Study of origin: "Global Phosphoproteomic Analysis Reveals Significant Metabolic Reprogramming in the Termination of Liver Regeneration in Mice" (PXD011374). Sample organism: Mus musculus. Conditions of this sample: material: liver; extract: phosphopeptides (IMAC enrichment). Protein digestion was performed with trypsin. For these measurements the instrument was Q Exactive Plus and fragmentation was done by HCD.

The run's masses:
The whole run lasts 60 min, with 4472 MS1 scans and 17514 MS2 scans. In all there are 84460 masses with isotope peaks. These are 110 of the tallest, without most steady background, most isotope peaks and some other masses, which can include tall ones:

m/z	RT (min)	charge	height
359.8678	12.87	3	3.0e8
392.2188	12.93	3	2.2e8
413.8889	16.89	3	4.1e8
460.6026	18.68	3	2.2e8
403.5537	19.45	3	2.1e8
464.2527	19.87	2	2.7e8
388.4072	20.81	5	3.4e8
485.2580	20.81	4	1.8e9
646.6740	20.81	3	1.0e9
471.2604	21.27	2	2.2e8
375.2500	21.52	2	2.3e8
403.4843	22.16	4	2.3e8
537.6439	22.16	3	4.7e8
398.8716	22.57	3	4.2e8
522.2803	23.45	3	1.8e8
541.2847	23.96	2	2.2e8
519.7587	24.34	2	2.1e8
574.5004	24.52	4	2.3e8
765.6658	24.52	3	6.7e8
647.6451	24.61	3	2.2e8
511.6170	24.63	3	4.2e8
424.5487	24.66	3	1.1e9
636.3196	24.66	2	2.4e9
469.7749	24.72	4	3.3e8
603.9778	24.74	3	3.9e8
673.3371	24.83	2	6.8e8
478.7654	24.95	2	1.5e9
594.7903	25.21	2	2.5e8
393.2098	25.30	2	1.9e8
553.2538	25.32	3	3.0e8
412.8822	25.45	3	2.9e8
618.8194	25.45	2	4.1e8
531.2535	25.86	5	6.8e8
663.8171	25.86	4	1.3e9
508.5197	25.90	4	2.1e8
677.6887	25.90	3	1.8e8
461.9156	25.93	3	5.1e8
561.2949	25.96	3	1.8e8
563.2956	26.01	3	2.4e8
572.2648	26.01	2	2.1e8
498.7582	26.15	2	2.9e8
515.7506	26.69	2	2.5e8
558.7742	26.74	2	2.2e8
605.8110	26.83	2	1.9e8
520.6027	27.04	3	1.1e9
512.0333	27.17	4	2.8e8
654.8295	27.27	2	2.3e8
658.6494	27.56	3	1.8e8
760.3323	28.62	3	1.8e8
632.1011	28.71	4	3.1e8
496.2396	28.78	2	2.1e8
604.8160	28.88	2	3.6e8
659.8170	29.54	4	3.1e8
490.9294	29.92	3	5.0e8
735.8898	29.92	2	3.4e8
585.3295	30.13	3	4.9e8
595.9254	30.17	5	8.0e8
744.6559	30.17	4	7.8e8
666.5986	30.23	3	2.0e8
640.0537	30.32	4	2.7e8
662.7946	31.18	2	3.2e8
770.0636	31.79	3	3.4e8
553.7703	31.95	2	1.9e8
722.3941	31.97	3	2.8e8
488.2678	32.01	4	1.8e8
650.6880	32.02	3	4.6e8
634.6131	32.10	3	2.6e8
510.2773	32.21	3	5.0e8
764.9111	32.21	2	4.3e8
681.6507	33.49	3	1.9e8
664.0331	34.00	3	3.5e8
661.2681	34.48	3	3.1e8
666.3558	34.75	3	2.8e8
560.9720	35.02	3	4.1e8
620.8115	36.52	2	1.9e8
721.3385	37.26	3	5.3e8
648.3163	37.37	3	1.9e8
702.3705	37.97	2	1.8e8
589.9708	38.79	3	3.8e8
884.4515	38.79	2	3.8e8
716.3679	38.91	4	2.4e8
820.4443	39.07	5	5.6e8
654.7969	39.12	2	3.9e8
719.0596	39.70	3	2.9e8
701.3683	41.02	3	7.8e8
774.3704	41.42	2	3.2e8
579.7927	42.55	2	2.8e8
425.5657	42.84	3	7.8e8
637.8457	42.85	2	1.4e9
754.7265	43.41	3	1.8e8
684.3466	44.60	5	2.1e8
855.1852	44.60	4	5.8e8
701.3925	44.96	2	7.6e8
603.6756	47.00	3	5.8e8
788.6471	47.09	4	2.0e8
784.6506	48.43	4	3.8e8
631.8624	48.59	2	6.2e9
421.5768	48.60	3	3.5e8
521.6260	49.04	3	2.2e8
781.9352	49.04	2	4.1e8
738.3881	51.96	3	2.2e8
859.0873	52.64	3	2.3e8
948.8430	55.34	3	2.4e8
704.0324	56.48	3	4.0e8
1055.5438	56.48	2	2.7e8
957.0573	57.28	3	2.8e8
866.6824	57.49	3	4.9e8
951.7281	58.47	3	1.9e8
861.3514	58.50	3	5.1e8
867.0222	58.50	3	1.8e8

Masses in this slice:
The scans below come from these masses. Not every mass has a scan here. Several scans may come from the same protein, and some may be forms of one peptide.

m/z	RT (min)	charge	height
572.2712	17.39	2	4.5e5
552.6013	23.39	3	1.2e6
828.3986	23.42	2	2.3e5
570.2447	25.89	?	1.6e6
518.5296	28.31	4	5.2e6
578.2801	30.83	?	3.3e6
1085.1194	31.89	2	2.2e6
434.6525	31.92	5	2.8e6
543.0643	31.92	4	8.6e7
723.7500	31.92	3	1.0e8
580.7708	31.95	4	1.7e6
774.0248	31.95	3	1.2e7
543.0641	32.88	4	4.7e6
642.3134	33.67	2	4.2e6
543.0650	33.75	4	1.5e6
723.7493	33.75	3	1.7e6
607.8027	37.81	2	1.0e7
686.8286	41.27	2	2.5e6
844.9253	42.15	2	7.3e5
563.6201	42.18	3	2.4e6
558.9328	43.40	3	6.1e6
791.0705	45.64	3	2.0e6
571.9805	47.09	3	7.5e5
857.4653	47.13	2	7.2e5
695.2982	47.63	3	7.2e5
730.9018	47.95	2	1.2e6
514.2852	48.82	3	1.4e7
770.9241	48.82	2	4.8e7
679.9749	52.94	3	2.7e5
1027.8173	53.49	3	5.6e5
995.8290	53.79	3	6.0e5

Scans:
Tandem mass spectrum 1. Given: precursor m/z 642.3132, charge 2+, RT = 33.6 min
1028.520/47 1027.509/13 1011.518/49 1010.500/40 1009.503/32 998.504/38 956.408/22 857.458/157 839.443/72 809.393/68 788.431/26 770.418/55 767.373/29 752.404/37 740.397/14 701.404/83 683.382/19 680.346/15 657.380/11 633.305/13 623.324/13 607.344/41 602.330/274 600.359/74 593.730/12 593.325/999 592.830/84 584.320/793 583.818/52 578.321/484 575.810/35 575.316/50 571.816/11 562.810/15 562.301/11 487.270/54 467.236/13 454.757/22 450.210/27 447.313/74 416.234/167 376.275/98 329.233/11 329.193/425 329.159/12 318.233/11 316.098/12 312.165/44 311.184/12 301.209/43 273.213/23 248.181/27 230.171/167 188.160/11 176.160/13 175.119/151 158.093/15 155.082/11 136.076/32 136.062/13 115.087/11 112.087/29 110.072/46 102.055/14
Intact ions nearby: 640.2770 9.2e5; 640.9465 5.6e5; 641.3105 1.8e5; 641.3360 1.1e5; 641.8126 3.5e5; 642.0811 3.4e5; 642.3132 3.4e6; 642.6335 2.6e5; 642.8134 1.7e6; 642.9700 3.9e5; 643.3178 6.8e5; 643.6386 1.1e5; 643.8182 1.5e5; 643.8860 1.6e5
Suggested sequence: [TMT6plex]-ADALTSS[Phospho]PGR, confident
From: DNA replication licensing factor MCM2 (Mcm2, P97310)
Matched peaks:
  593.325 prec-H3PO4++
  329.193 y3+
  416.234 b2+
  230.171 cleaved tag
  857.458 b7-H3PO4+
  175.119 y1+
  701.404 b5+
  600.359 b4+
  770.418 b6-H2O+
  487.270 b3+
  1011.518 b9-H3PO4+
  312.165 y3-NH3+
  301.209 b1+
  112.087 Imm-R-NH3
  788.431 b6+
  273.213 a1+
  683.382 b5-H2O+
  158.093 y1-NH3+
  633.305 prec-H2O++
  311.184 y3-H2O+
  155.082 int. PG

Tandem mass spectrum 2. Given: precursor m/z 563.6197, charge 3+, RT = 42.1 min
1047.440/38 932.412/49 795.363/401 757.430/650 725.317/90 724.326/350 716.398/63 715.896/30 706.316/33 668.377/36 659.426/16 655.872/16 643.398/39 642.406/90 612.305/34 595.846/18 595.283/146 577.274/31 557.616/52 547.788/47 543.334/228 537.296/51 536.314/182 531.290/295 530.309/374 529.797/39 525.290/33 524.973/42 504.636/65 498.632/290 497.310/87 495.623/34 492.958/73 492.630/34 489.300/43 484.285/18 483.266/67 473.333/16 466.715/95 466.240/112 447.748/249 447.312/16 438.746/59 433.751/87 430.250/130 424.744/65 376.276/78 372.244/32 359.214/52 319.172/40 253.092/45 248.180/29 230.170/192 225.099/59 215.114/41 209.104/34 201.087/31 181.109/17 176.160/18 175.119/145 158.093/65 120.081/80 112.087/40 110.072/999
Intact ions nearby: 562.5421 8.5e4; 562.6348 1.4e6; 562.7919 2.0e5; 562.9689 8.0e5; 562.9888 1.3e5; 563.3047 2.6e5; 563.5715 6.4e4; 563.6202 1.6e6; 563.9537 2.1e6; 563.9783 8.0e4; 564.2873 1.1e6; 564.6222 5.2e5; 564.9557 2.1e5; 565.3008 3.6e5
Suggested sequence: [TMT6plex]-EALVDHAEEFSGR, confident
From: Cytochrome P450 2A12 (Cyp2a12, P56593)
Matched peaks:
  110.072 Imm-H
  757.430 b5+
  795.363 y7+
  724.326 y6+
  447.748 b6++
  543.334 b3+
  230.170 cleaved tag
  595.283 y5+
  175.119 y1+
  430.250 b2+
  466.240 y4+
  466.715 y8++
  642.406 b4+
  120.081 Imm-F
  483.266 b7++
  158.093 y1-NH3+
  225.099 int. DH-CO
  438.746 b6-H2O++
  359.214 b1+
  557.616 prec-H2O+++
  547.788 b8++
  253.092 int. DH
  215.114 y2-NH3+
  112.087 Imm-R-NH3
  319.172 y3+
  1047.440 y9+
  209.104 int. HA
  612.305 b9++
  706.316 y6-H2O+
  201.087 int. AE
  577.274 y5-H2O+
  181.109 int. HA-CO

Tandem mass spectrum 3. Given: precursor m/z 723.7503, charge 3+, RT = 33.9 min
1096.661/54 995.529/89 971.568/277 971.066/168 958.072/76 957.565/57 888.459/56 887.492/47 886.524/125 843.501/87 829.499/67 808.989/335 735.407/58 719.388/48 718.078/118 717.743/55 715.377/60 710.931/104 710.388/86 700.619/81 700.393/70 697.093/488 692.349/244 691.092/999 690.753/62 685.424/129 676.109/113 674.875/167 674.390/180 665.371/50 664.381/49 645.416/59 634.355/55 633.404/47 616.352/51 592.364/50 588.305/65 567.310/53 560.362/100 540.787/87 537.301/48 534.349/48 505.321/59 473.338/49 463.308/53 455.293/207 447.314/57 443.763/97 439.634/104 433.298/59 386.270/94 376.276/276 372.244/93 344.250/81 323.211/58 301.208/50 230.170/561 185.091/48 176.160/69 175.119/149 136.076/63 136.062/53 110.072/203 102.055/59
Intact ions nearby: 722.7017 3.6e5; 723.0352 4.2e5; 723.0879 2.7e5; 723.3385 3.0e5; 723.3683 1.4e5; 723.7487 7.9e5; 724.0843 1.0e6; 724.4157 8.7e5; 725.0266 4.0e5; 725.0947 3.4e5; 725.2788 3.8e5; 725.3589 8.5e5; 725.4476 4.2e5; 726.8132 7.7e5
Suggested sequence: [TMT6plex]-RS[Phospho]PVPARPLPPTSQK[TMT6plex], probable
From: Protein LSM14 homolog A (Lsm14a, Q8K2F8)
Matched peaks:
  691.092 prec-H3PO4+++
  230.170 cleaved tag
  808.989 y13++
  376.276 y1+
  455.293 b2-H3PO4+
  886.524 y6+
  718.078 prec-NH3+++
  710.931 y11++
  443.763 y6++
  386.270 b1+
  843.501 y14-H3PO4++
  717.743 prec-H2O+++
  1096.661 y8+
  537.301 b7++

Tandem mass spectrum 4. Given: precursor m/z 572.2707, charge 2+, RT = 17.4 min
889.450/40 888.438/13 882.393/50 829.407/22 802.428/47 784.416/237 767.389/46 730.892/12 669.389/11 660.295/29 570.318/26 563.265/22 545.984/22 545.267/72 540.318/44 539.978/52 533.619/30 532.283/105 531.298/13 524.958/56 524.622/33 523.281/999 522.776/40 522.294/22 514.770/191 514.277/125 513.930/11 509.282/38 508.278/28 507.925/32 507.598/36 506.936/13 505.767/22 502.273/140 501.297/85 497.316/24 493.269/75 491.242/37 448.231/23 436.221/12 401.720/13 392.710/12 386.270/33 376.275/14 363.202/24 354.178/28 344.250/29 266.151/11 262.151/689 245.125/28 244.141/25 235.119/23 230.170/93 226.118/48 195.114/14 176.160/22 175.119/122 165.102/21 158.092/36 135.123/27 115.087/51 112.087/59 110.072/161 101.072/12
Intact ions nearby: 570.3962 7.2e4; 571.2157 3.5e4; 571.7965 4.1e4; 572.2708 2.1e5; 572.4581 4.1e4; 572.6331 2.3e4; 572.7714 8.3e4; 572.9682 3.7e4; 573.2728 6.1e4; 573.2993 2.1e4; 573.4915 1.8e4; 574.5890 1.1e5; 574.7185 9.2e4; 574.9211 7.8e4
Suggested sequence: [TMT6plex]-RDS[Phospho]VDSR, confident
From: Transcription elongation factor A protein 3 (Tcea3, P23881)
Matched peaks:
  523.281 prec-H3PO4++
  262.151 y2+
  784.416 b5-H3PO4+
  175.119 y1+
  230.170 cleaved tag
  501.297 b2+
  545.267 y5-H3PO4+
  112.087 Imm-R-NH3
  882.393 b5+
  158.092 y1-NH3+
  386.270 b1+
  660.295 y6-H3PO4+
  245.125 y2-NH3+
  570.318 b3-H3PO4+
  244.141 y2-H2O+
  563.265 prec-H2O++
  392.710 b5-H3PO4++
  669.389 b4-H3PO4+

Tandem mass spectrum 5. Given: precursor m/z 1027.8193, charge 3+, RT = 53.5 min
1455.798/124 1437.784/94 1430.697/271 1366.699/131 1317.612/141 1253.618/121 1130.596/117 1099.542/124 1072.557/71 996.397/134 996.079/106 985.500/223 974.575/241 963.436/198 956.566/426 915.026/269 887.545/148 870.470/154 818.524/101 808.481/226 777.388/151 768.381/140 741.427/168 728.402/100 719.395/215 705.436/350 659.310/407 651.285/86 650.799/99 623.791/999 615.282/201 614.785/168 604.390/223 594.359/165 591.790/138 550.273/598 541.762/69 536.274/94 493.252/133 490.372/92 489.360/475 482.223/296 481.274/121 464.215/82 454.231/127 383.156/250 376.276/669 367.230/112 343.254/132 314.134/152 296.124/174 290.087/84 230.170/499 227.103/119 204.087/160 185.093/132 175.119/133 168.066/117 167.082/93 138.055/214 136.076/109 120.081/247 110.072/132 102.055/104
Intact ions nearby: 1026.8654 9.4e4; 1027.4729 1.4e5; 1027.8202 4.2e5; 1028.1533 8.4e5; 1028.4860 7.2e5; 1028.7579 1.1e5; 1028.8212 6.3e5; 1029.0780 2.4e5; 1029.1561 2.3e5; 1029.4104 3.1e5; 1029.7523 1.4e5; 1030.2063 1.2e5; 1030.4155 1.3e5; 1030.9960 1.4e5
Suggested sequence: [TMT6plex]-HNLFEDNM[Oxidation]ALPS[Phospho]ESVSS[Phospho]LTDLK[TMT6plex], possible or [TMT6plex]-HNLFEDNM[Oxidation]ALPSES[Phospho]VSS[Phospho]LTDLK[TMT6plex], possible or [TMT6plex]-HNLFEDNM[Oxidation]ALPS[Phospho]ESVS[Phospho]SLTDLK[TMT6plex], unlikely
From: Protein Niban 1 (Niban1, Q3UW53)
Matched peaks under the best match:
  623.791 b8++
  376.276 y1+
  550.273 b7++
  230.170 cleaved tag
  489.360 y2+
  659.310 b9++
  705.436 y4+
  1430.697 b10+
  120.081 Imm-F
  974.575 y7-H3PO4+
  604.390 y3+
  985.500 b6+
  615.282 b8-NH3++
  614.785 b8-H2O++
  741.427 b4+
  594.359 b3+
  870.470 b5+
  777.388 y12-H3PO4++
  887.545 y6-H3PO4+
  1317.612 b9+
  493.252 b6++
  110.072 Imm-H
  1366.699 b10-CH4SO+
  1099.542 b7+
  481.274 b2+
  1253.618 b9-CH4SO+
  367.230 b1+
  102.055 Imm-E
  818.524 y5+
  650.799 b9-NH3++
  1072.557 y7+
  541.762 b7-NH3++

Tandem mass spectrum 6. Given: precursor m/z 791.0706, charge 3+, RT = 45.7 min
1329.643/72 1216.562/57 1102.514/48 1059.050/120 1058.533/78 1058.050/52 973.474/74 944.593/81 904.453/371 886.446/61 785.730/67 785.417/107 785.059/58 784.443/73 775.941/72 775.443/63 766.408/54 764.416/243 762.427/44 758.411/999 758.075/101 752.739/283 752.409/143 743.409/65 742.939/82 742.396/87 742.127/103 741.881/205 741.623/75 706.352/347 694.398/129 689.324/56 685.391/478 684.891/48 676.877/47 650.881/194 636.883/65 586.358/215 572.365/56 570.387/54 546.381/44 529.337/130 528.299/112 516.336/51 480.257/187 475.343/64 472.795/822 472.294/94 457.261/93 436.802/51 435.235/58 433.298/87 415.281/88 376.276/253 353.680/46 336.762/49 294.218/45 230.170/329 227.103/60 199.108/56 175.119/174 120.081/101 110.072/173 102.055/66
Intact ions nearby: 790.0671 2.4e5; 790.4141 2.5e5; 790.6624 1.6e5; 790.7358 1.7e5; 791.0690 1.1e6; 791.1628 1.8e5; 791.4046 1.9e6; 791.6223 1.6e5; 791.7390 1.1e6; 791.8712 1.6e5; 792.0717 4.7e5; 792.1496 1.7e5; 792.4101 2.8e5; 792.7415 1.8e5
Suggested sequence: [TMT6plex]-K[TMT6plex]LEDINES[Phospho]PTPEGFTR, confident
From: Cytochrome P450 2A12 (Cyp2a12, P56593)
Matched peaks:
  758.411 prec-H3PO4+++
  472.795 b4++
  685.391 b8-H3PO4++
  904.453 y8+
  706.352 y6+
  230.170 cleaved tag
  586.358 b6++
  650.881 b7++
  480.257 y4+
  175.119 y1+
  529.337 b5++
  120.081 Imm-F
  415.281 b3++
  973.474 y9-H3PO4+
  784.443 b10-H3PO4++
  1329.643 y12-H3PO4+
  102.055 Imm-E
  886.446 y8-H2O+
  227.103 int. PE
  1216.562 y11-H3PO4+
  199.108 int. PT
  689.324 y6-NH3+
  1102.514 y10-H3PO4+
  353.680 y6++
  294.218 b1++

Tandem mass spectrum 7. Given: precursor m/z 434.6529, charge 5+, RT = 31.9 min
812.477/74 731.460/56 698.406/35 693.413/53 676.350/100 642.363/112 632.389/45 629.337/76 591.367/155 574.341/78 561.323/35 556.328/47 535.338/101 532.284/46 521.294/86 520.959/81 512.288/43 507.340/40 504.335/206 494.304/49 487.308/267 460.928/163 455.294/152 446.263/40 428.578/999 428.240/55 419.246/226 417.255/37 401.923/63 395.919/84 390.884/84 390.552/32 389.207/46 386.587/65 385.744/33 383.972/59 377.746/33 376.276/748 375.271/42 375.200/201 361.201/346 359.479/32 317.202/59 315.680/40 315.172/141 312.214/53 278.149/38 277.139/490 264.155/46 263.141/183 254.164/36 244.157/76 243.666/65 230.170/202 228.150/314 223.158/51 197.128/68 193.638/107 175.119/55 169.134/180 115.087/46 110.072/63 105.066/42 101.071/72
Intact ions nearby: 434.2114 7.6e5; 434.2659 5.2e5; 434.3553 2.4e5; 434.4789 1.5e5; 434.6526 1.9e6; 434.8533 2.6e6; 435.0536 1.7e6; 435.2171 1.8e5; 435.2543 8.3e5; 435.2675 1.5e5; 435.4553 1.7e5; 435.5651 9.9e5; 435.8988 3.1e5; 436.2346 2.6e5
Suggested sequence: [TMT6plex]-RS[Phospho]PVPARPLPPTSQK[TMT6plex], confident
From: Protein LSM14 homolog A (Lsm14a, Q8K2F8)
Matched peaks:
  428.578 b9+++
  376.276 y1+
  277.139 b2++
  228.150 b2-H3PO4++
  487.308 y2-NH3+
  504.335 y2+
  230.170 cleaved tag
  375.200 b4++
  169.134 int. PV-CO
  460.928 b10+++
  591.367 y3+
  455.294 b2-H3PO4+
  642.363 b9++
  193.638 b1++
  535.338 int. PARPL
  390.884 b8+++
  574.341 y3-NH3+
  244.157 y2-NH3++
  101.071 Imm-Q
  197.128 int. PV
  632.389 int. PARPLP

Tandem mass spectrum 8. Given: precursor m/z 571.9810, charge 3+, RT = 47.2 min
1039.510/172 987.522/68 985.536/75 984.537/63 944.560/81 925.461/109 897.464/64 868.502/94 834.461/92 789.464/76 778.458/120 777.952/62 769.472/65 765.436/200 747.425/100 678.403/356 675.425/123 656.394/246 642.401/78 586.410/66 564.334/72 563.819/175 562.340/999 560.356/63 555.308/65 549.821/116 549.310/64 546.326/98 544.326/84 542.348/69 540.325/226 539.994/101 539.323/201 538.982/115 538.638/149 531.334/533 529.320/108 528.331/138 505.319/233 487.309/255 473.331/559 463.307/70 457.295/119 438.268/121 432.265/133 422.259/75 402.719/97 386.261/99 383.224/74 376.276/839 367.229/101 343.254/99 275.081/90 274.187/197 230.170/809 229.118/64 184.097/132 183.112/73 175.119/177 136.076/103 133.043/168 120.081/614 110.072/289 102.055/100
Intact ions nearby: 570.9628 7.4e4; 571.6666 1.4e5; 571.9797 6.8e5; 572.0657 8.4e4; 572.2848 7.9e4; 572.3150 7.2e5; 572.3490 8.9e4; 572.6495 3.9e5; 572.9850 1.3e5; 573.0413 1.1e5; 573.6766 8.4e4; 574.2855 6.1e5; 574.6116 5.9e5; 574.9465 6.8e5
Suggested sequence: [TMT6plex]-TTVFSC[Carbamidomethyl]NLGEK[TMT6plex], confident
From: Fatty acid-binding protein 5 (Fabp5, Q05816)
Matched peaks:
  562.340 y3+
  376.276 y1+
  230.170 cleaved tag
  120.081 Imm-F
  531.334 b3+
  678.403 b4+
  487.309 y2-H2O+
  505.319 y2+
  765.436 b5+
  1039.510 b7+
  133.043 Imm-C(cam)
  432.265 b2+
  675.425 y4+
  925.461 b6+
  747.425 b5-H2O+
  102.055 Imm-E
  275.081 int. C[Carbamidomethyl]N
  544.326 y3-H2O+
  789.464 y5+

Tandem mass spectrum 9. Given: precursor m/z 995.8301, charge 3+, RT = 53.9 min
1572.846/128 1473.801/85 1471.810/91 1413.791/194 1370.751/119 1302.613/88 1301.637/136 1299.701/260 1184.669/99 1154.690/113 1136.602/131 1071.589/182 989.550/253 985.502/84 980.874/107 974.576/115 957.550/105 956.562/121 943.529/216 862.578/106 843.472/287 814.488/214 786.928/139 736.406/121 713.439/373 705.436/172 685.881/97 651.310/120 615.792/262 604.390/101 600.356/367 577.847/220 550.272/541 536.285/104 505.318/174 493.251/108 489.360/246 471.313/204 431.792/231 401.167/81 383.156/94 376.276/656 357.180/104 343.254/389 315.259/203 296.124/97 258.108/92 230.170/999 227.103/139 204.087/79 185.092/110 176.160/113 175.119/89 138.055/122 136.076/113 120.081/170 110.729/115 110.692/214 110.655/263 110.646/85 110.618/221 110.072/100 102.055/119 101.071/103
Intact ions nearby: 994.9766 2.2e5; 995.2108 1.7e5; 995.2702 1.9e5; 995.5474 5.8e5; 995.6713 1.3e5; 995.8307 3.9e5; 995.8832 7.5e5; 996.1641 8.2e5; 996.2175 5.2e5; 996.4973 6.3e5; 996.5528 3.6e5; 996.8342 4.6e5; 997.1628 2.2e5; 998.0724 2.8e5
Suggested sequence: [TMT6plex]-HNLFEDNMALPSESVS[Phospho]SLTDLK[TMT6plex], possible or [TMT6plex]-HNLFEDNMALPSES[Phospho]VSSLTDLK[TMT6plex], unlikely or [TMT6plex]-HNLFEDNMALPS[Phospho]ESVSSLTDLK[TMT6plex], unlikely or [TMT6plex]-HNLFEDNMALPSESVSS[Phospho]LTDLK[TMT6plex], unlikely
From: Protein Niban 1 (Niban1, Q3UW53)
Matched peaks under the best match:
  230.170 cleaved tag
  376.276 y1+
  550.272 b7++
  615.792 b8++
  489.360 y2+
  705.436 y4+
  120.081 Imm-F
  651.310 b9++
  102.055 Imm-E
  974.576 y7-H3PO4+
  493.251 b6++
  604.390 y3+
  110.072 Imm-H
  1473.801 y12-H3PO4+
  985.502 b6+
  401.167 int. PSES
Probable co-eluting peptide: [TMT6plex]-IQEITEQLDITTSEYEK[TMT6plex]EK[TMT6plex]/3 at m/z 995.55, with b2+ 471.313, y2+ 505.318, b3+ 600.356, b4+ 713.439, b5+ 814.488, y3+ 862.578, b6+ 943.529, b7+ 1071.589, y5+ 1154.690, b8+ 1184.669, b9+ 1299.701, y7+ 1370.751, y8+ 1471.810, y9+ 1572.846

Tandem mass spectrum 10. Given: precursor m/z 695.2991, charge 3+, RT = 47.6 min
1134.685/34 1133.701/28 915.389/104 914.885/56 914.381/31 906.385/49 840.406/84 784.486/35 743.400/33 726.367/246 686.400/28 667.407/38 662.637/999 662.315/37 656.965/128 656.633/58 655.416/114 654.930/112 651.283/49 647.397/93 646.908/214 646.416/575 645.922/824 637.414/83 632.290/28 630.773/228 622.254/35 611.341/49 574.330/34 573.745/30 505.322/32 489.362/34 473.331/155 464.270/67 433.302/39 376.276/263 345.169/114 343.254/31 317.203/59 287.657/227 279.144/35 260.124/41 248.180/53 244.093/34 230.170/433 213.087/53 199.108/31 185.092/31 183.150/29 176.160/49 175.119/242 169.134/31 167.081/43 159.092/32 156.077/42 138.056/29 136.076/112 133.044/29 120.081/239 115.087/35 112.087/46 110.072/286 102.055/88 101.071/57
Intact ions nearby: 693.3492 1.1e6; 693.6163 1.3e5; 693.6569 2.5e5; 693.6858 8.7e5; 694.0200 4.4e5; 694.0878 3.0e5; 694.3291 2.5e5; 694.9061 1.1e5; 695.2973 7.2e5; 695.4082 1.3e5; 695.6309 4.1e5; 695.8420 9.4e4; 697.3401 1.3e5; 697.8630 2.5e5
Suggested sequence: [TMT6plex]-SFFDNIS[Phospho]C[Carbamidomethyl]DDNRER, confident
From: Protein LSM14 homolog A (Lsm14a, Q8K2F8)
Matched peaks:
  662.637 prec-H3PO4+++
  230.170 cleaved tag
  726.367 b4+
  175.119 y1+
  120.081 Imm-F
  630.773 y10-H3PO4++
  287.657 y4++
  345.169 y5++
  102.055 Imm-E
  840.406 b5+
  464.270 b2+
  317.203 b1+
  611.341 b3+
  112.087 Imm-R-NH3
  279.144 y4-NH3++
  133.044 Imm-C(cam)

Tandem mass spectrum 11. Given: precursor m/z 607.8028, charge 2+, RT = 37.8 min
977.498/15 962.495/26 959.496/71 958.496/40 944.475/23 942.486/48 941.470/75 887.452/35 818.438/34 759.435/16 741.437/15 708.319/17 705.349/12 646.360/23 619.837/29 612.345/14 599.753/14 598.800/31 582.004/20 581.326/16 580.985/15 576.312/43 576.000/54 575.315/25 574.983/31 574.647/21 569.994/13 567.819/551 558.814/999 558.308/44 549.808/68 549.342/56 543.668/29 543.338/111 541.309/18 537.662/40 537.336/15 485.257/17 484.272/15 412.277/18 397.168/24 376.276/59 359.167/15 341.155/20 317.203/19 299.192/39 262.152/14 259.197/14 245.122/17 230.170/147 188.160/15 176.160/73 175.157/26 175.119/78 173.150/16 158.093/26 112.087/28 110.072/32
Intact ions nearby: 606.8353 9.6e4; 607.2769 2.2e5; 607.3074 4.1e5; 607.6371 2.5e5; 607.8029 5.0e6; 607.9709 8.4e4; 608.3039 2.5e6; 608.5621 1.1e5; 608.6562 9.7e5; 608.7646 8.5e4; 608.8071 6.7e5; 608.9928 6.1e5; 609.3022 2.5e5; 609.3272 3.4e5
Suggested sequence: [TMT6plex]-S[Phospho]LESINSR, confident
From: Large ribosomal subunit protein eL30 (Rpl30, P62889)
Matched peaks:
  558.814 prec-H3PO4++
  230.170 cleaved tag
  175.119 y1+
  576.312 y5+
  818.438 y7+
  598.800 prec-H2O++
  112.087 Imm-R-NH3
  158.093 y1-NH3+
  397.168 b1+
  412.277 b2-H3PO4+
  245.122 y2-NH3+
  708.319 b4-H2O+
  359.167 y3-NH3+
  741.437 b5-H3PO4+
  262.152 y2+
  705.349 y6+

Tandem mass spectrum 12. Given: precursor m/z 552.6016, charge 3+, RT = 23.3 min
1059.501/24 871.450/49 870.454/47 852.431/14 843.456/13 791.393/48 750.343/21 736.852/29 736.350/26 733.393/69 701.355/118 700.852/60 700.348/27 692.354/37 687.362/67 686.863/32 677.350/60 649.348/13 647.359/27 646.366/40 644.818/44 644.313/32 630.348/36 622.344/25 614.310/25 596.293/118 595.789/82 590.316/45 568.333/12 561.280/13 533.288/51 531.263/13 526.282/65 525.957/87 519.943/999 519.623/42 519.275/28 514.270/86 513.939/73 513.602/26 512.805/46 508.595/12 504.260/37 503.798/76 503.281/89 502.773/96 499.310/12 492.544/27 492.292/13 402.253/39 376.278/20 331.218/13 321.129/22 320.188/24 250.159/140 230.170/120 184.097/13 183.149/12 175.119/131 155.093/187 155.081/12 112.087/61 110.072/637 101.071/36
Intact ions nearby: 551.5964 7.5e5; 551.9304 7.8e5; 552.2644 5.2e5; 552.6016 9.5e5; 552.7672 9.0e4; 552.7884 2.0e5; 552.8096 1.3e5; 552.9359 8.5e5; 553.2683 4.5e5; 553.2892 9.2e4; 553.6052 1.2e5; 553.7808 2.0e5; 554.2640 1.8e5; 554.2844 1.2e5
Suggested sequence: [TMT6plex]-TAMGSNQAS[Phospho]PARR, confident
From: Protein Niban 1 (Niban1, Q3UW53)
Matched peaks:
  519.943 prec-H3PO4+++
  250.159 y4++
  175.119 y1+
  230.170 cleaved tag
  112.087 Imm-R-NH3
  677.350 b5+
  791.393 b6+
  590.316 b4+
  402.253 b2+
  692.354 b12-H3PO4++
  101.071 Imm-Q
  614.310 y12-H3PO4++
  1059.501 b9-H3PO4+
  320.188 y6-H3PO4++
  331.218 b1+
  568.333 y5-H3PO4+
  499.310 y4+

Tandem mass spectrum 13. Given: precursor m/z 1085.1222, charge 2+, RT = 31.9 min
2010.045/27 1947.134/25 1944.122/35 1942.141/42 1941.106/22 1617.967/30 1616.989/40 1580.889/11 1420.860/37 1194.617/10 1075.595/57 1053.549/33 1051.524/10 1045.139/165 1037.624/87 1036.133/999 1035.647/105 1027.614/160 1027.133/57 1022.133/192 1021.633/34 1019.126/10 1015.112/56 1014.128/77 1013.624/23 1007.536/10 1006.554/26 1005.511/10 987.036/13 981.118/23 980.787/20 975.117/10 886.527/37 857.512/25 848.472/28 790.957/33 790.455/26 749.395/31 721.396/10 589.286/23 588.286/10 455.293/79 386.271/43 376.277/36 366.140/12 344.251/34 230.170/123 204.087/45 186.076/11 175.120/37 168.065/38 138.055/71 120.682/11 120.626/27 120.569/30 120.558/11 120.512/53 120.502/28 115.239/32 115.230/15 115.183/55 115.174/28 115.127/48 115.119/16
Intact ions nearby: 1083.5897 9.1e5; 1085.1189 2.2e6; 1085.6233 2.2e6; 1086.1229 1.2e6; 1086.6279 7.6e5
Same neutral mass as scan 3, in a different charge state, but 2 min earlier. Recurring here: scan 3's b1+, y1+ and y6+.
Suggested sequence: [TMT6plex]-RS[Phospho]PVPARPLPPTSQK[TMT6plex], probable
From: Protein LSM14 homolog A (Lsm14a, Q8K2F8)
Matched peaks:
  1036.133 prec-H3PO4++
  230.170 cleaved tag
  455.293 b2-H3PO4+
  386.271 b1+
  1616.989 y13+
  1420.860 y11+
  886.527 y6+
  376.277 y1+
  749.395 b4+

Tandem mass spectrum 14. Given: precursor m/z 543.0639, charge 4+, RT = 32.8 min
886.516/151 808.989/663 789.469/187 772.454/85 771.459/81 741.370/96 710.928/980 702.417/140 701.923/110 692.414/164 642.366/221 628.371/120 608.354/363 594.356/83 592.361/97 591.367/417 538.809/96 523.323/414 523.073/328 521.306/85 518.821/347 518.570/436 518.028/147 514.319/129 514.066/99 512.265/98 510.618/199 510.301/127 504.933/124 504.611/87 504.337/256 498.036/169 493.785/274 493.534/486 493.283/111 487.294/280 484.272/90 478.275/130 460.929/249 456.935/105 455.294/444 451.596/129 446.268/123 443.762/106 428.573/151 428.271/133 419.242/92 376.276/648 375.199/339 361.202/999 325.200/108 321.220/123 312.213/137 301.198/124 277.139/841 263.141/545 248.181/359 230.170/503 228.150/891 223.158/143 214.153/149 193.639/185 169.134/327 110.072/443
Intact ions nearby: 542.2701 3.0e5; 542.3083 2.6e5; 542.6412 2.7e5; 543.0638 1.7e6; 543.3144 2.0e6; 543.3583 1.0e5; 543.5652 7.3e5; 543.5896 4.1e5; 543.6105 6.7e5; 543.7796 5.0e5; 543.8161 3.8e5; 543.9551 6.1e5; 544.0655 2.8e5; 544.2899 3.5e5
Same neutral mass as scan 7, in a different charge state. The peaks in common include scan 7's b1++, b2++, b4++, b9++, b10+++, y1+, y2+ and y3+.
Suggested sequence: [TMT6plex]-RS[Phospho]PVPARPLPPTSQK[TMT6plex], confident
From: Protein LSM14 homolog A (Lsm14a, Q8K2F8)
Matched peaks:
  710.928 y11++
  228.150 b2-H3PO4++
  277.139 b2++
  808.989 y13++
  376.276 y1+
  230.170 cleaved tag
  455.294 b2-H3PO4+
  518.570 prec-H3PO4++++
  591.367 y3+
  518.821 prec-H3PO4++++ isotope
  375.199 b4++
  504.337 y2+
  460.929 b10+++
  642.366 b9++
  789.469 y5+
  193.639 b1++
  692.414 y4+
  886.516 y6+
  702.417 y11-NH3++
  493.283 b11+++
  701.923 y11-H2O++
  325.200 int. PAR
  443.762 y6++
  538.809 prec-NH3++++
  771.459 y5-H2O+

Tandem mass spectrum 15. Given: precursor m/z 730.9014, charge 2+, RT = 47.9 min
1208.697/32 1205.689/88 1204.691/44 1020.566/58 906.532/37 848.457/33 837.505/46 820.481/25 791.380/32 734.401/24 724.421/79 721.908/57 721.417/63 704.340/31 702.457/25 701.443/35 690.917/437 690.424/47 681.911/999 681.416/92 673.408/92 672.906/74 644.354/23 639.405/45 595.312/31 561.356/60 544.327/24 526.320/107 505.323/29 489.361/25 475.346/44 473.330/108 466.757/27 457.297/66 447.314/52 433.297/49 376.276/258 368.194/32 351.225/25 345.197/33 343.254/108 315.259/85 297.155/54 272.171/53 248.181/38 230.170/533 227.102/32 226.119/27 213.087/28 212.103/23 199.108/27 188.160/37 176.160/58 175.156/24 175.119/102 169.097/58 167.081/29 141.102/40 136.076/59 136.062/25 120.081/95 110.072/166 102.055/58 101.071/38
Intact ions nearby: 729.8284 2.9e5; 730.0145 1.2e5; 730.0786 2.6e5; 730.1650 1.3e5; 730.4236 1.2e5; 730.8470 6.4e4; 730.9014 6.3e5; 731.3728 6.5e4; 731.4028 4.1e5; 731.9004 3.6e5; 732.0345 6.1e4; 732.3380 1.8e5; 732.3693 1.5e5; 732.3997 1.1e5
Suggested sequence: [TMT6plex]-INS[Phospho]IYNAK[TMT6plex], confident
From: DENN domain-containing protein 2B (Dennd2b, Q924W7)
Matched peaks:
  681.911 prec-H3PO4++
  230.170 cleaved tag
  376.276 y1+
  343.254 b1+
  526.320 b3-H3PO4+
  315.259 a1+
  724.421 y4+
  457.297 b2+
  561.356 y3+
  136.076 Imm-Y
  1020.566 y7-H3PO4+
  447.314 y2+
  837.505 y5+
  639.405 b4-H3PO4+
  906.532 y6-H3PO4+
  820.481 y5-NH3+
  544.327 y3-NH3+

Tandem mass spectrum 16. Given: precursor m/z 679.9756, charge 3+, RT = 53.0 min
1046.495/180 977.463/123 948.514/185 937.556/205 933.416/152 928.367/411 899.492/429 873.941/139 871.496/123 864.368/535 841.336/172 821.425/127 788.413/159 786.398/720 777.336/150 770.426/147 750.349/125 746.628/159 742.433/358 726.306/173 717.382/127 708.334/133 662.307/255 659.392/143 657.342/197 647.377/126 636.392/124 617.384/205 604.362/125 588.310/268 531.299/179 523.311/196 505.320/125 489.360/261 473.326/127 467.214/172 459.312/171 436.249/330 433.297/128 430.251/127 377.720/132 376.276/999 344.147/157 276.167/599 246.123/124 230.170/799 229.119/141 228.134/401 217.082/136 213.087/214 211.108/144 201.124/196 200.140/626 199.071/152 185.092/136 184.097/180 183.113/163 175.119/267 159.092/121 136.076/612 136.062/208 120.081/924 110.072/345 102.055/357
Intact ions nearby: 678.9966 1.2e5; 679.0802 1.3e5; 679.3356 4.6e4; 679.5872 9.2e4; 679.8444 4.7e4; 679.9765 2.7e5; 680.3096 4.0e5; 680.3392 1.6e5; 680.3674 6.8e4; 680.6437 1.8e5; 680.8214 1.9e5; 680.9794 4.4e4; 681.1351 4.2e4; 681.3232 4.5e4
Suggested sequence: [TMT6plex]-AETWS[Phospho]LLSDSTM[Oxidation]DTR, confident
From: Isoform 2 of Dysferlin (Dysf, Q9ESD7-2) (or a close relative)
Matched peaks:
  230.170 cleaved tag
  786.398 b5-H3PO4+
  276.167 y2+
  864.368 y8-CH4SO+
  899.492 b6-H3PO4+
  928.367 y8+
  102.055 Imm-E
  175.119 y1+
  662.307 y6-CH4SO+
  531.299 b3+
  726.306 y6+
  841.336 y7+
  777.336 y7-CH4SO+
  430.251 b2+
  717.382 b4+
  159.092 Imm-W

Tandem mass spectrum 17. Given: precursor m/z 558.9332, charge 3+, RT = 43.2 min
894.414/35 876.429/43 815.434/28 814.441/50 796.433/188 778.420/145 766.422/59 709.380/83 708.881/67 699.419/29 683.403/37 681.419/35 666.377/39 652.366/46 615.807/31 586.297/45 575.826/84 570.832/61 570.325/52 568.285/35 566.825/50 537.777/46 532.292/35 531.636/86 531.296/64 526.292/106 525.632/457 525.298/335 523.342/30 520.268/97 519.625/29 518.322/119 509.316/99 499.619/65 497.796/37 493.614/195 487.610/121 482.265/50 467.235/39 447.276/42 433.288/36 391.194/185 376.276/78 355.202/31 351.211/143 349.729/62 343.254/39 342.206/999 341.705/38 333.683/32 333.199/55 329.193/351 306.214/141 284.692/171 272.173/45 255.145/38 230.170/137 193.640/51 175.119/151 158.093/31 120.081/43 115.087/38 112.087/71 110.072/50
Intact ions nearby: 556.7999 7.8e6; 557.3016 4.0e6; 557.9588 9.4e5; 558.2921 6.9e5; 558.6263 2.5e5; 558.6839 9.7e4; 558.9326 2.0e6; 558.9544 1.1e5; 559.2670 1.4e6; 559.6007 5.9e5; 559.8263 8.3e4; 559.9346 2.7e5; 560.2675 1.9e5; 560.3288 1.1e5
Suggested sequence: [TMT6plex]-RIS[Phospho]DPLTSS[Phospho]PGR, likely or [TMT6plex]-RIS[Phospho]DPLTS[Phospho]SPGR, unlikely or [TMT6plex]-RIS[Phospho]DPLT[Phospho]SSPGR, unlikely
From: DNA replication licensing factor MCM2 (Mcm2, P97310)
Matched peaks under the best match:
  342.206 b4-H3PO4++
  329.193 y3+
  796.433 y8-H3PO4+
  391.194 b4++
  284.692 b3-H3PO4++
  175.119 y1+
  230.170 cleaved tag
  112.087 Imm-R-NH3
  193.640 b1++
  537.777 b7-H2O++
  586.297 y6-H3PO4+
  447.276 b6-H3PO4++
  497.796 b7-H3PO4++
  683.403 b4-H3PO4+
  894.414 y8+
  333.683 b3++
  158.093 y1-NH3+

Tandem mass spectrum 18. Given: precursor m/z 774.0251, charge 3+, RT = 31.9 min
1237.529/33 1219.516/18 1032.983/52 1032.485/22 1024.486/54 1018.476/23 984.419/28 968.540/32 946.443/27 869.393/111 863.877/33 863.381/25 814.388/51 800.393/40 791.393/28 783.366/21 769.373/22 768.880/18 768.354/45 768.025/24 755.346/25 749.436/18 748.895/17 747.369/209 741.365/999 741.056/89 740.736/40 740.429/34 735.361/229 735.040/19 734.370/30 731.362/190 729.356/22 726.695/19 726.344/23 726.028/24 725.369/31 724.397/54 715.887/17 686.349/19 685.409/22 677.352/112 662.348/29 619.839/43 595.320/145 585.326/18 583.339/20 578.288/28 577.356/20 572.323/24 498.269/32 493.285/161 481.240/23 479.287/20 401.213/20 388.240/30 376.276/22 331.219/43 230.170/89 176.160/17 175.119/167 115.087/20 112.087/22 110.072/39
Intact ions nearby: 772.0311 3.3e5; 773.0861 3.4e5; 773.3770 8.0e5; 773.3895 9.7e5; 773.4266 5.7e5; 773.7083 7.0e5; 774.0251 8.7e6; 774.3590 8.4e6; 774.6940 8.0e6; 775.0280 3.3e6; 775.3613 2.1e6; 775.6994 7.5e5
Suggested sequence: [TMT6plex]-TGPSLSGRPSS[Phospho]DNC[Carbamidomethyl]PPPER, probable or [TMT6plex]-TGPSLSGRPS[Phospho]SDNC[Carbamidomethyl]PPPER, unlikely
From: Ras association domain-containing protein 7 (Rassf7, Q9DD19)
Matched peaks under the best match:
  741.365 prec-H3PO4+++
  175.119 y1+
  493.285 b8++
  595.320 y5+
  677.352 b12-H3PO4++
  869.393 y7+
  230.170 cleaved tag
  1024.486 b18-H3PO4++
  814.388 b14-H3PO4++
  768.354 prec-NH3+++
  331.219 b1+
  619.839 b11-H3PO4++
  863.877 b14++ isotope
  1237.529 y11-H3PO4+
  968.540 b8-NH3+
  498.269 y4+
  388.240 b2+
  734.370 b13-H3PO4++
  984.419 y8+
  578.288 y5-NH3+
  946.443 y18-H3PO4++
  863.381 b14++
  755.346 y6+
  572.323 b4+
  768.025 prec-H2O+++
  726.344 b12++
  481.240 y4-NH3+
  685.409 b5+
  112.087 Imm-R-NH3
  783.366 b13++
  401.213 y3+
  585.326 b10++

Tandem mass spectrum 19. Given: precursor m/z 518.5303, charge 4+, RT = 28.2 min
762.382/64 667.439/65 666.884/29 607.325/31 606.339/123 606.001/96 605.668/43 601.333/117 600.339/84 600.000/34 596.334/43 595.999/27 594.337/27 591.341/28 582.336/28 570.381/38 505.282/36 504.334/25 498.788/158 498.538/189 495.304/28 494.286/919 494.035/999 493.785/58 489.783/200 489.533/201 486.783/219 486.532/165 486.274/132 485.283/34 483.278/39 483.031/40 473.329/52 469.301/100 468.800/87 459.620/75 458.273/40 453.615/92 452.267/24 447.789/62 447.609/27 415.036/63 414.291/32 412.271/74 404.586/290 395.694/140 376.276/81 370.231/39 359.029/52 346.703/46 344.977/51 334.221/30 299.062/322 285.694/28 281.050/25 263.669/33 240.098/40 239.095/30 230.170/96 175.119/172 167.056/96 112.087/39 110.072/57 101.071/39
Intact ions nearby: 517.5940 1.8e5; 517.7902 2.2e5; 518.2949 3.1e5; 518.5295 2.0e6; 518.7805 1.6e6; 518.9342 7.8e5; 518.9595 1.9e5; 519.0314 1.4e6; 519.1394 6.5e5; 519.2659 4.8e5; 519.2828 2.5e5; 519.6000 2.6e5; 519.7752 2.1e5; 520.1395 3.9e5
Suggested sequence: [TMT6plex]-SSTTSS[Phospho]PK[TMT6plex]RPSLER, likely or [TMT6plex]-SSTTS[Phospho]SPK[TMT6plex]RPSLER, unlikely or [TMT6plex]-SSTT[Phospho]SSPK[TMT6plex]RPSLER, unlikely
From: Transcription elongation factor A protein 3 (Tcea3, P23881)
Matched peaks under the best match:
  494.035 prec-H3PO4++++
  494.286 prec-H3PO4++++ isotope
  404.586 y8+++
  175.119 y1+
  601.333 y5+
  230.170 cleaved tag
  762.382 b6-H3PO4+
  112.087 Imm-R-NH3
  505.282 b3+

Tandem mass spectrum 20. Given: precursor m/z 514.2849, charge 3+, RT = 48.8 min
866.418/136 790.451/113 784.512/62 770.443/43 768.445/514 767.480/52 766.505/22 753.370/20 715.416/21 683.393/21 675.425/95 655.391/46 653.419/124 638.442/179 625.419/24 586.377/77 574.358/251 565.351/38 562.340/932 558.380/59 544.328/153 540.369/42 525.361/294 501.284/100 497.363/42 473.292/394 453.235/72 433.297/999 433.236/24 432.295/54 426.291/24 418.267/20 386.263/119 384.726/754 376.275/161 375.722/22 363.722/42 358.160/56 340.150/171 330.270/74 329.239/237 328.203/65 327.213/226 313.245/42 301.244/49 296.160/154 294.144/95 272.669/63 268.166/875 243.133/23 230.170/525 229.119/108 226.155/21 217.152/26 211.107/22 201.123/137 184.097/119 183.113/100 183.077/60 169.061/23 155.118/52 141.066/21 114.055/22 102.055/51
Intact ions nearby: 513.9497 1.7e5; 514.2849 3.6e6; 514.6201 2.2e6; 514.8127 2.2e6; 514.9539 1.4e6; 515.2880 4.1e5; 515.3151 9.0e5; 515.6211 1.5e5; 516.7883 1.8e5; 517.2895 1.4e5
Suggested sequence: [Acetyl]-AS[Phospho]LK[TMT6plex]DLEGK[TMT6plex], confident
From: Fatty acid-binding protein 5 (Fabp5, Q05816)
Matched peaks:
  433.297 y2+
  562.340 y3+
  384.726 b5-H3PO4++
  230.170 cleaved tag
  768.445 b5-H3PO4+
  473.292 int. K[TMT6plex]D
  574.358 y6++
  327.213 b4-H3PO4++
  340.150 int. DLE-H2O
  376.275 y1+
  296.160 b3-H3PO4+
  544.328 y3-H2O+
  201.123 int. DL-CO
  866.418 b5+
  653.419 b4-H3PO4+
  790.451 y5+
  229.119 int. DL
  675.425 y4+
  586.377 int. LK[TMT6plex]D
  272.669 y3-H2O++
  183.077 b2-H3PO4+
  358.160 int. DLE
  102.055 Imm-E
  565.351 y6-H2O++
  217.152 y2++
  243.133 int. LE
  114.055 b1+
  715.416 int. K[TMT6plex]DLE
  753.370 int. S[Phospho]LK[TMT6plex]D

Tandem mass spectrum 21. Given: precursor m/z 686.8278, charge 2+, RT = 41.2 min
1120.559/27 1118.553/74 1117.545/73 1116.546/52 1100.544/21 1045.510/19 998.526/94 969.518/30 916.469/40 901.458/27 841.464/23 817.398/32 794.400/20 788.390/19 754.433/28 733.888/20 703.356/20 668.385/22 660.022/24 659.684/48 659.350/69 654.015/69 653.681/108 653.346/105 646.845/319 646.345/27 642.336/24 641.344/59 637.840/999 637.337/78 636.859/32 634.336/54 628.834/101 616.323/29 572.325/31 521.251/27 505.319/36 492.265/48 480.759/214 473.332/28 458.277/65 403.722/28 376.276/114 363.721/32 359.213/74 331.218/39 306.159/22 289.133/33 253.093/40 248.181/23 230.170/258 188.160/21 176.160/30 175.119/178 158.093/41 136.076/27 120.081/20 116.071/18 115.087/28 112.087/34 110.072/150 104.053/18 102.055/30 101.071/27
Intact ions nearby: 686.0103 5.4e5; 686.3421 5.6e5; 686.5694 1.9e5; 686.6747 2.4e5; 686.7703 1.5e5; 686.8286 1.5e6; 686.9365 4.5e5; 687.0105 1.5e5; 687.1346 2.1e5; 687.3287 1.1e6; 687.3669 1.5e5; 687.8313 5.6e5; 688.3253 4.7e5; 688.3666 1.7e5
Suggested sequence: [TMT6plex]-EVNS[Phospho]LSQMR, probable or [TMT6plex]-EVNSLS[Phospho]QMR, unlikely
From: Junctional cadherin 5-associated protein (Jcad, Q5DTX6)
Matched peaks under the best match:
  637.840 prec-H3PO4++
  230.170 cleaved tag
  175.119 y1+
  359.213 b1+
  458.277 b2+
  641.344 b4-H3PO4+
  634.336 y5+
  158.093 y1-NH3+
  916.469 y8-H3PO4+
  331.218 a1+
  112.087 Imm-R-NH3
  289.133 y2-NH3+
  817.398 y7-H3PO4+
  572.325 b3+
  969.518 b7-H3PO4+
  102.055 Imm-E
  616.323 y5-H2O+
  754.433 b5-H3PO4+
  521.251 y4+
  101.071 Imm-Q
  841.464 b6-H3PO4+
  306.159 y2+
  703.356 y6-H3PO4+
  104.053 Imm-M

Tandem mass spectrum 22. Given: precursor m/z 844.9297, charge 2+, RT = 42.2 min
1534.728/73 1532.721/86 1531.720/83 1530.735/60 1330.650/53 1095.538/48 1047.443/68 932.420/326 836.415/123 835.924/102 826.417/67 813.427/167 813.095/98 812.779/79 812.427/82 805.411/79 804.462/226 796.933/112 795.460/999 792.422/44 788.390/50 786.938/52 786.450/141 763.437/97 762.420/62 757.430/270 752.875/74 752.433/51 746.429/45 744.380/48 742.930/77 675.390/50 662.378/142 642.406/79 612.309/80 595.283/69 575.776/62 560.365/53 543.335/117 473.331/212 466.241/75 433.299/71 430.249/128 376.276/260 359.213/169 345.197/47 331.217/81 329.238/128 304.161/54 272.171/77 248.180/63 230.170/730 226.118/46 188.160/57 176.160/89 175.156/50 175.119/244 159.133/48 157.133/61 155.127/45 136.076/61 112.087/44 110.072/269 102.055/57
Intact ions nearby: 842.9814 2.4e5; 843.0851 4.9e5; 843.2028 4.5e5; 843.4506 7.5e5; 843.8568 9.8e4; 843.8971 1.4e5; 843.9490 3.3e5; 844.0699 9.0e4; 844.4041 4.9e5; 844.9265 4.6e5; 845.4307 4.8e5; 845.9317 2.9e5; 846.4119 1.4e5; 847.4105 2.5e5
Same neutral mass as scan 2, in a different charge state and at about the same time. The peaks in common include that scan's b3+, b4+, b5+, b9++, y1+, y4+, y5+ and y9+.
Suggested sequence: [TMT6plex]-EALVDHAEEFSGR, confident
From: Cytochrome P450 2A12 (Cyp2a12, P56593)
Matched peaks:
  230.170 cleaved tag
  932.420 y8+
  757.430 b5+
  110.072 Imm-H
  175.119 y1+
  359.213 b1+
  430.249 b2+
  836.415 prec-NH3++
  543.335 b3+
  835.924 prec-H2O++
  331.217 a1+
  612.309 b9++
  642.406 b4+
  466.241 y4+
  595.283 y5+
  1047.443 y9+
  102.055 Imm-E
  1330.650 y12+
  112.087 Imm-R-NH3

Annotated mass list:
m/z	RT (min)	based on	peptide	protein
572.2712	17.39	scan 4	[TMT6plex]-RDS[Phospho]VDSR	Tcea3
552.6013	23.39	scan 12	[TMT6plex]-TAMGSNQAS[Phospho]PARR	Niban1
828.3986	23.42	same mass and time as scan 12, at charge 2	[TMT6plex]-TAMGSNQAS[Phospho]PARR	Niban1
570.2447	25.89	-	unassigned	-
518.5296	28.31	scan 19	[TMT6plex]-SSTTSS[Phospho]PK[TMT6plex]RPSLER (site uncertain)	Tcea3
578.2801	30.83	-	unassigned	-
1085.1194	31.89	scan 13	[TMT6plex]-RS[Phospho]PVPARPLPPTSQK[TMT6plex]	Lsm14a
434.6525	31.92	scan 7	[TMT6plex]-RS[Phospho]PVPARPLPPTSQK[TMT6plex]	Lsm14a
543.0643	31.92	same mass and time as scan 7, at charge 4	[TMT6plex]-RS[Phospho]PVPARPLPPTSQK[TMT6plex]	Lsm14a
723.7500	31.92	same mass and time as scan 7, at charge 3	[TMT6plex]-RS[Phospho]PVPARPLPPTSQK[TMT6plex]	Lsm14a
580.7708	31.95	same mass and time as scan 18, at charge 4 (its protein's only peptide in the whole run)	[TMT6plex]-TGPSLSGRPSS[Phospho]DNC[Carbamidomethyl]PPPER (site uncertain)	Rassf7 (rests on one peptide)
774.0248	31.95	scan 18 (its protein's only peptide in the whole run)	[TMT6plex]-TGPSLSGRPSS[Phospho]DNC[Carbamidomethyl]PPPER (site uncertain)	Rassf7 (rests on one peptide)
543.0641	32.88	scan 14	[TMT6plex]-RS[Phospho]PVPARPLPPTSQK[TMT6plex]	Lsm14a
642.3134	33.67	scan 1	[TMT6plex]-ADALTSS[Phospho]PGR	Mcm2
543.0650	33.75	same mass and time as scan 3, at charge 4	[TMT6plex]-RS[Phospho]PVPARPLPPTSQK[TMT6plex]	Lsm14a
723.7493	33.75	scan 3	[TMT6plex]-RS[Phospho]PVPARPLPPTSQK[TMT6plex]	Lsm14a
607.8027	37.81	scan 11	[TMT6plex]-S[Phospho]LESINSR	Rpl30
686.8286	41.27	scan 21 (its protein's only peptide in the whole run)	[TMT6plex]-EVNS[Phospho]LSQMR (site uncertain)	Jcad (rests on one peptide)
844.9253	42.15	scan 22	[TMT6plex]-EALVDHAEEFSGR	Cyp2a12
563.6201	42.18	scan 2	[TMT6plex]-EALVDHAEEFSGR	Cyp2a12
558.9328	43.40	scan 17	[TMT6plex]-RIS[Phospho]DPLTSS[Phospho]PGR (site uncertain)	Mcm2
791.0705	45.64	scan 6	[TMT6plex]-K[TMT6plex]LEDINES[Phospho]PTPEGFTR	Cyp2a12
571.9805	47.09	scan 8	[TMT6plex]-TTVFSC[Carbamidomethyl]NLGEK[TMT6plex]	Fabp5
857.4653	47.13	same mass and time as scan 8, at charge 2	[TMT6plex]-TTVFSC[Carbamidomethyl]NLGEK[TMT6plex]	Fabp5
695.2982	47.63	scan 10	[TMT6plex]-SFFDNIS[Phospho]C[Carbamidomethyl]DDNRER	Lsm14a
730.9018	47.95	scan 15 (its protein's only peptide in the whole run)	[TMT6plex]-INS[Phospho]IYNAK[TMT6plex]	Dennd2b (rests on one peptide)
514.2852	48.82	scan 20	[Acetyl]-AS[Phospho]LK[TMT6plex]DLEGK[TMT6plex]	Fabp5
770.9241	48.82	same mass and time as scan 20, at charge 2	[Acetyl]-AS[Phospho]LK[TMT6plex]DLEGK[TMT6plex]	Fabp5
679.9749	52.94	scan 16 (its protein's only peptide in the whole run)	[TMT6plex]-AETWS[Phospho]LLSDSTM[Oxidation]DTR	Dysf (or a close relative) (rests on one peptide)
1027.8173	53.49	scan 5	[TMT6plex]-HNLFEDNM[Oxidation]ALPS[Phospho]ESVSS[Phospho]LTDLK[TMT6plex] (site uncertain)	Niban1
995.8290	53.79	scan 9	[TMT6plex]-HNLFEDNMALPSESVS[Phospho]SLTDLK[TMT6plex] (site uncertain)	Niban1

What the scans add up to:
- Scans 1 and 17: 2 peptides of DNA replication licensing factor MCM2 (Mcm2, P97310). These scans cover residues 19-30 and 35-44 of its 904 residues.
- Scans 2, 6 and 22: 2 peptides of Cytochrome P450 2A12 (Cyp2a12, P56593). These scans cover residues 88-100 and 465-480 of its 492 residues.
- Scans 3, 7, 10, 13 and 14: 2 peptides of Protein LSM14 homolog A (Lsm14a, Q8K2F8). These scans cover residues 215-229 and 367-380 of its 462 residues.
- Scans 4 and 19: 2 peptides of Transcription elongation factor A protein 3 (Tcea3, P23881). These scans cover residues 127-147 of its 347 residues.
- Scans 5, 9 and 12: 2 peptides of Protein Niban 1 (Niban1, Q3UW53). These scans cover residues 565-599 of its 926 residues.
- Scans 8 and 20: 2 peptides of Fatty acid-binding protein 5 (Fabp5, Q05816). These scans cover residues 2-10 and 62-72 of its 135 residues.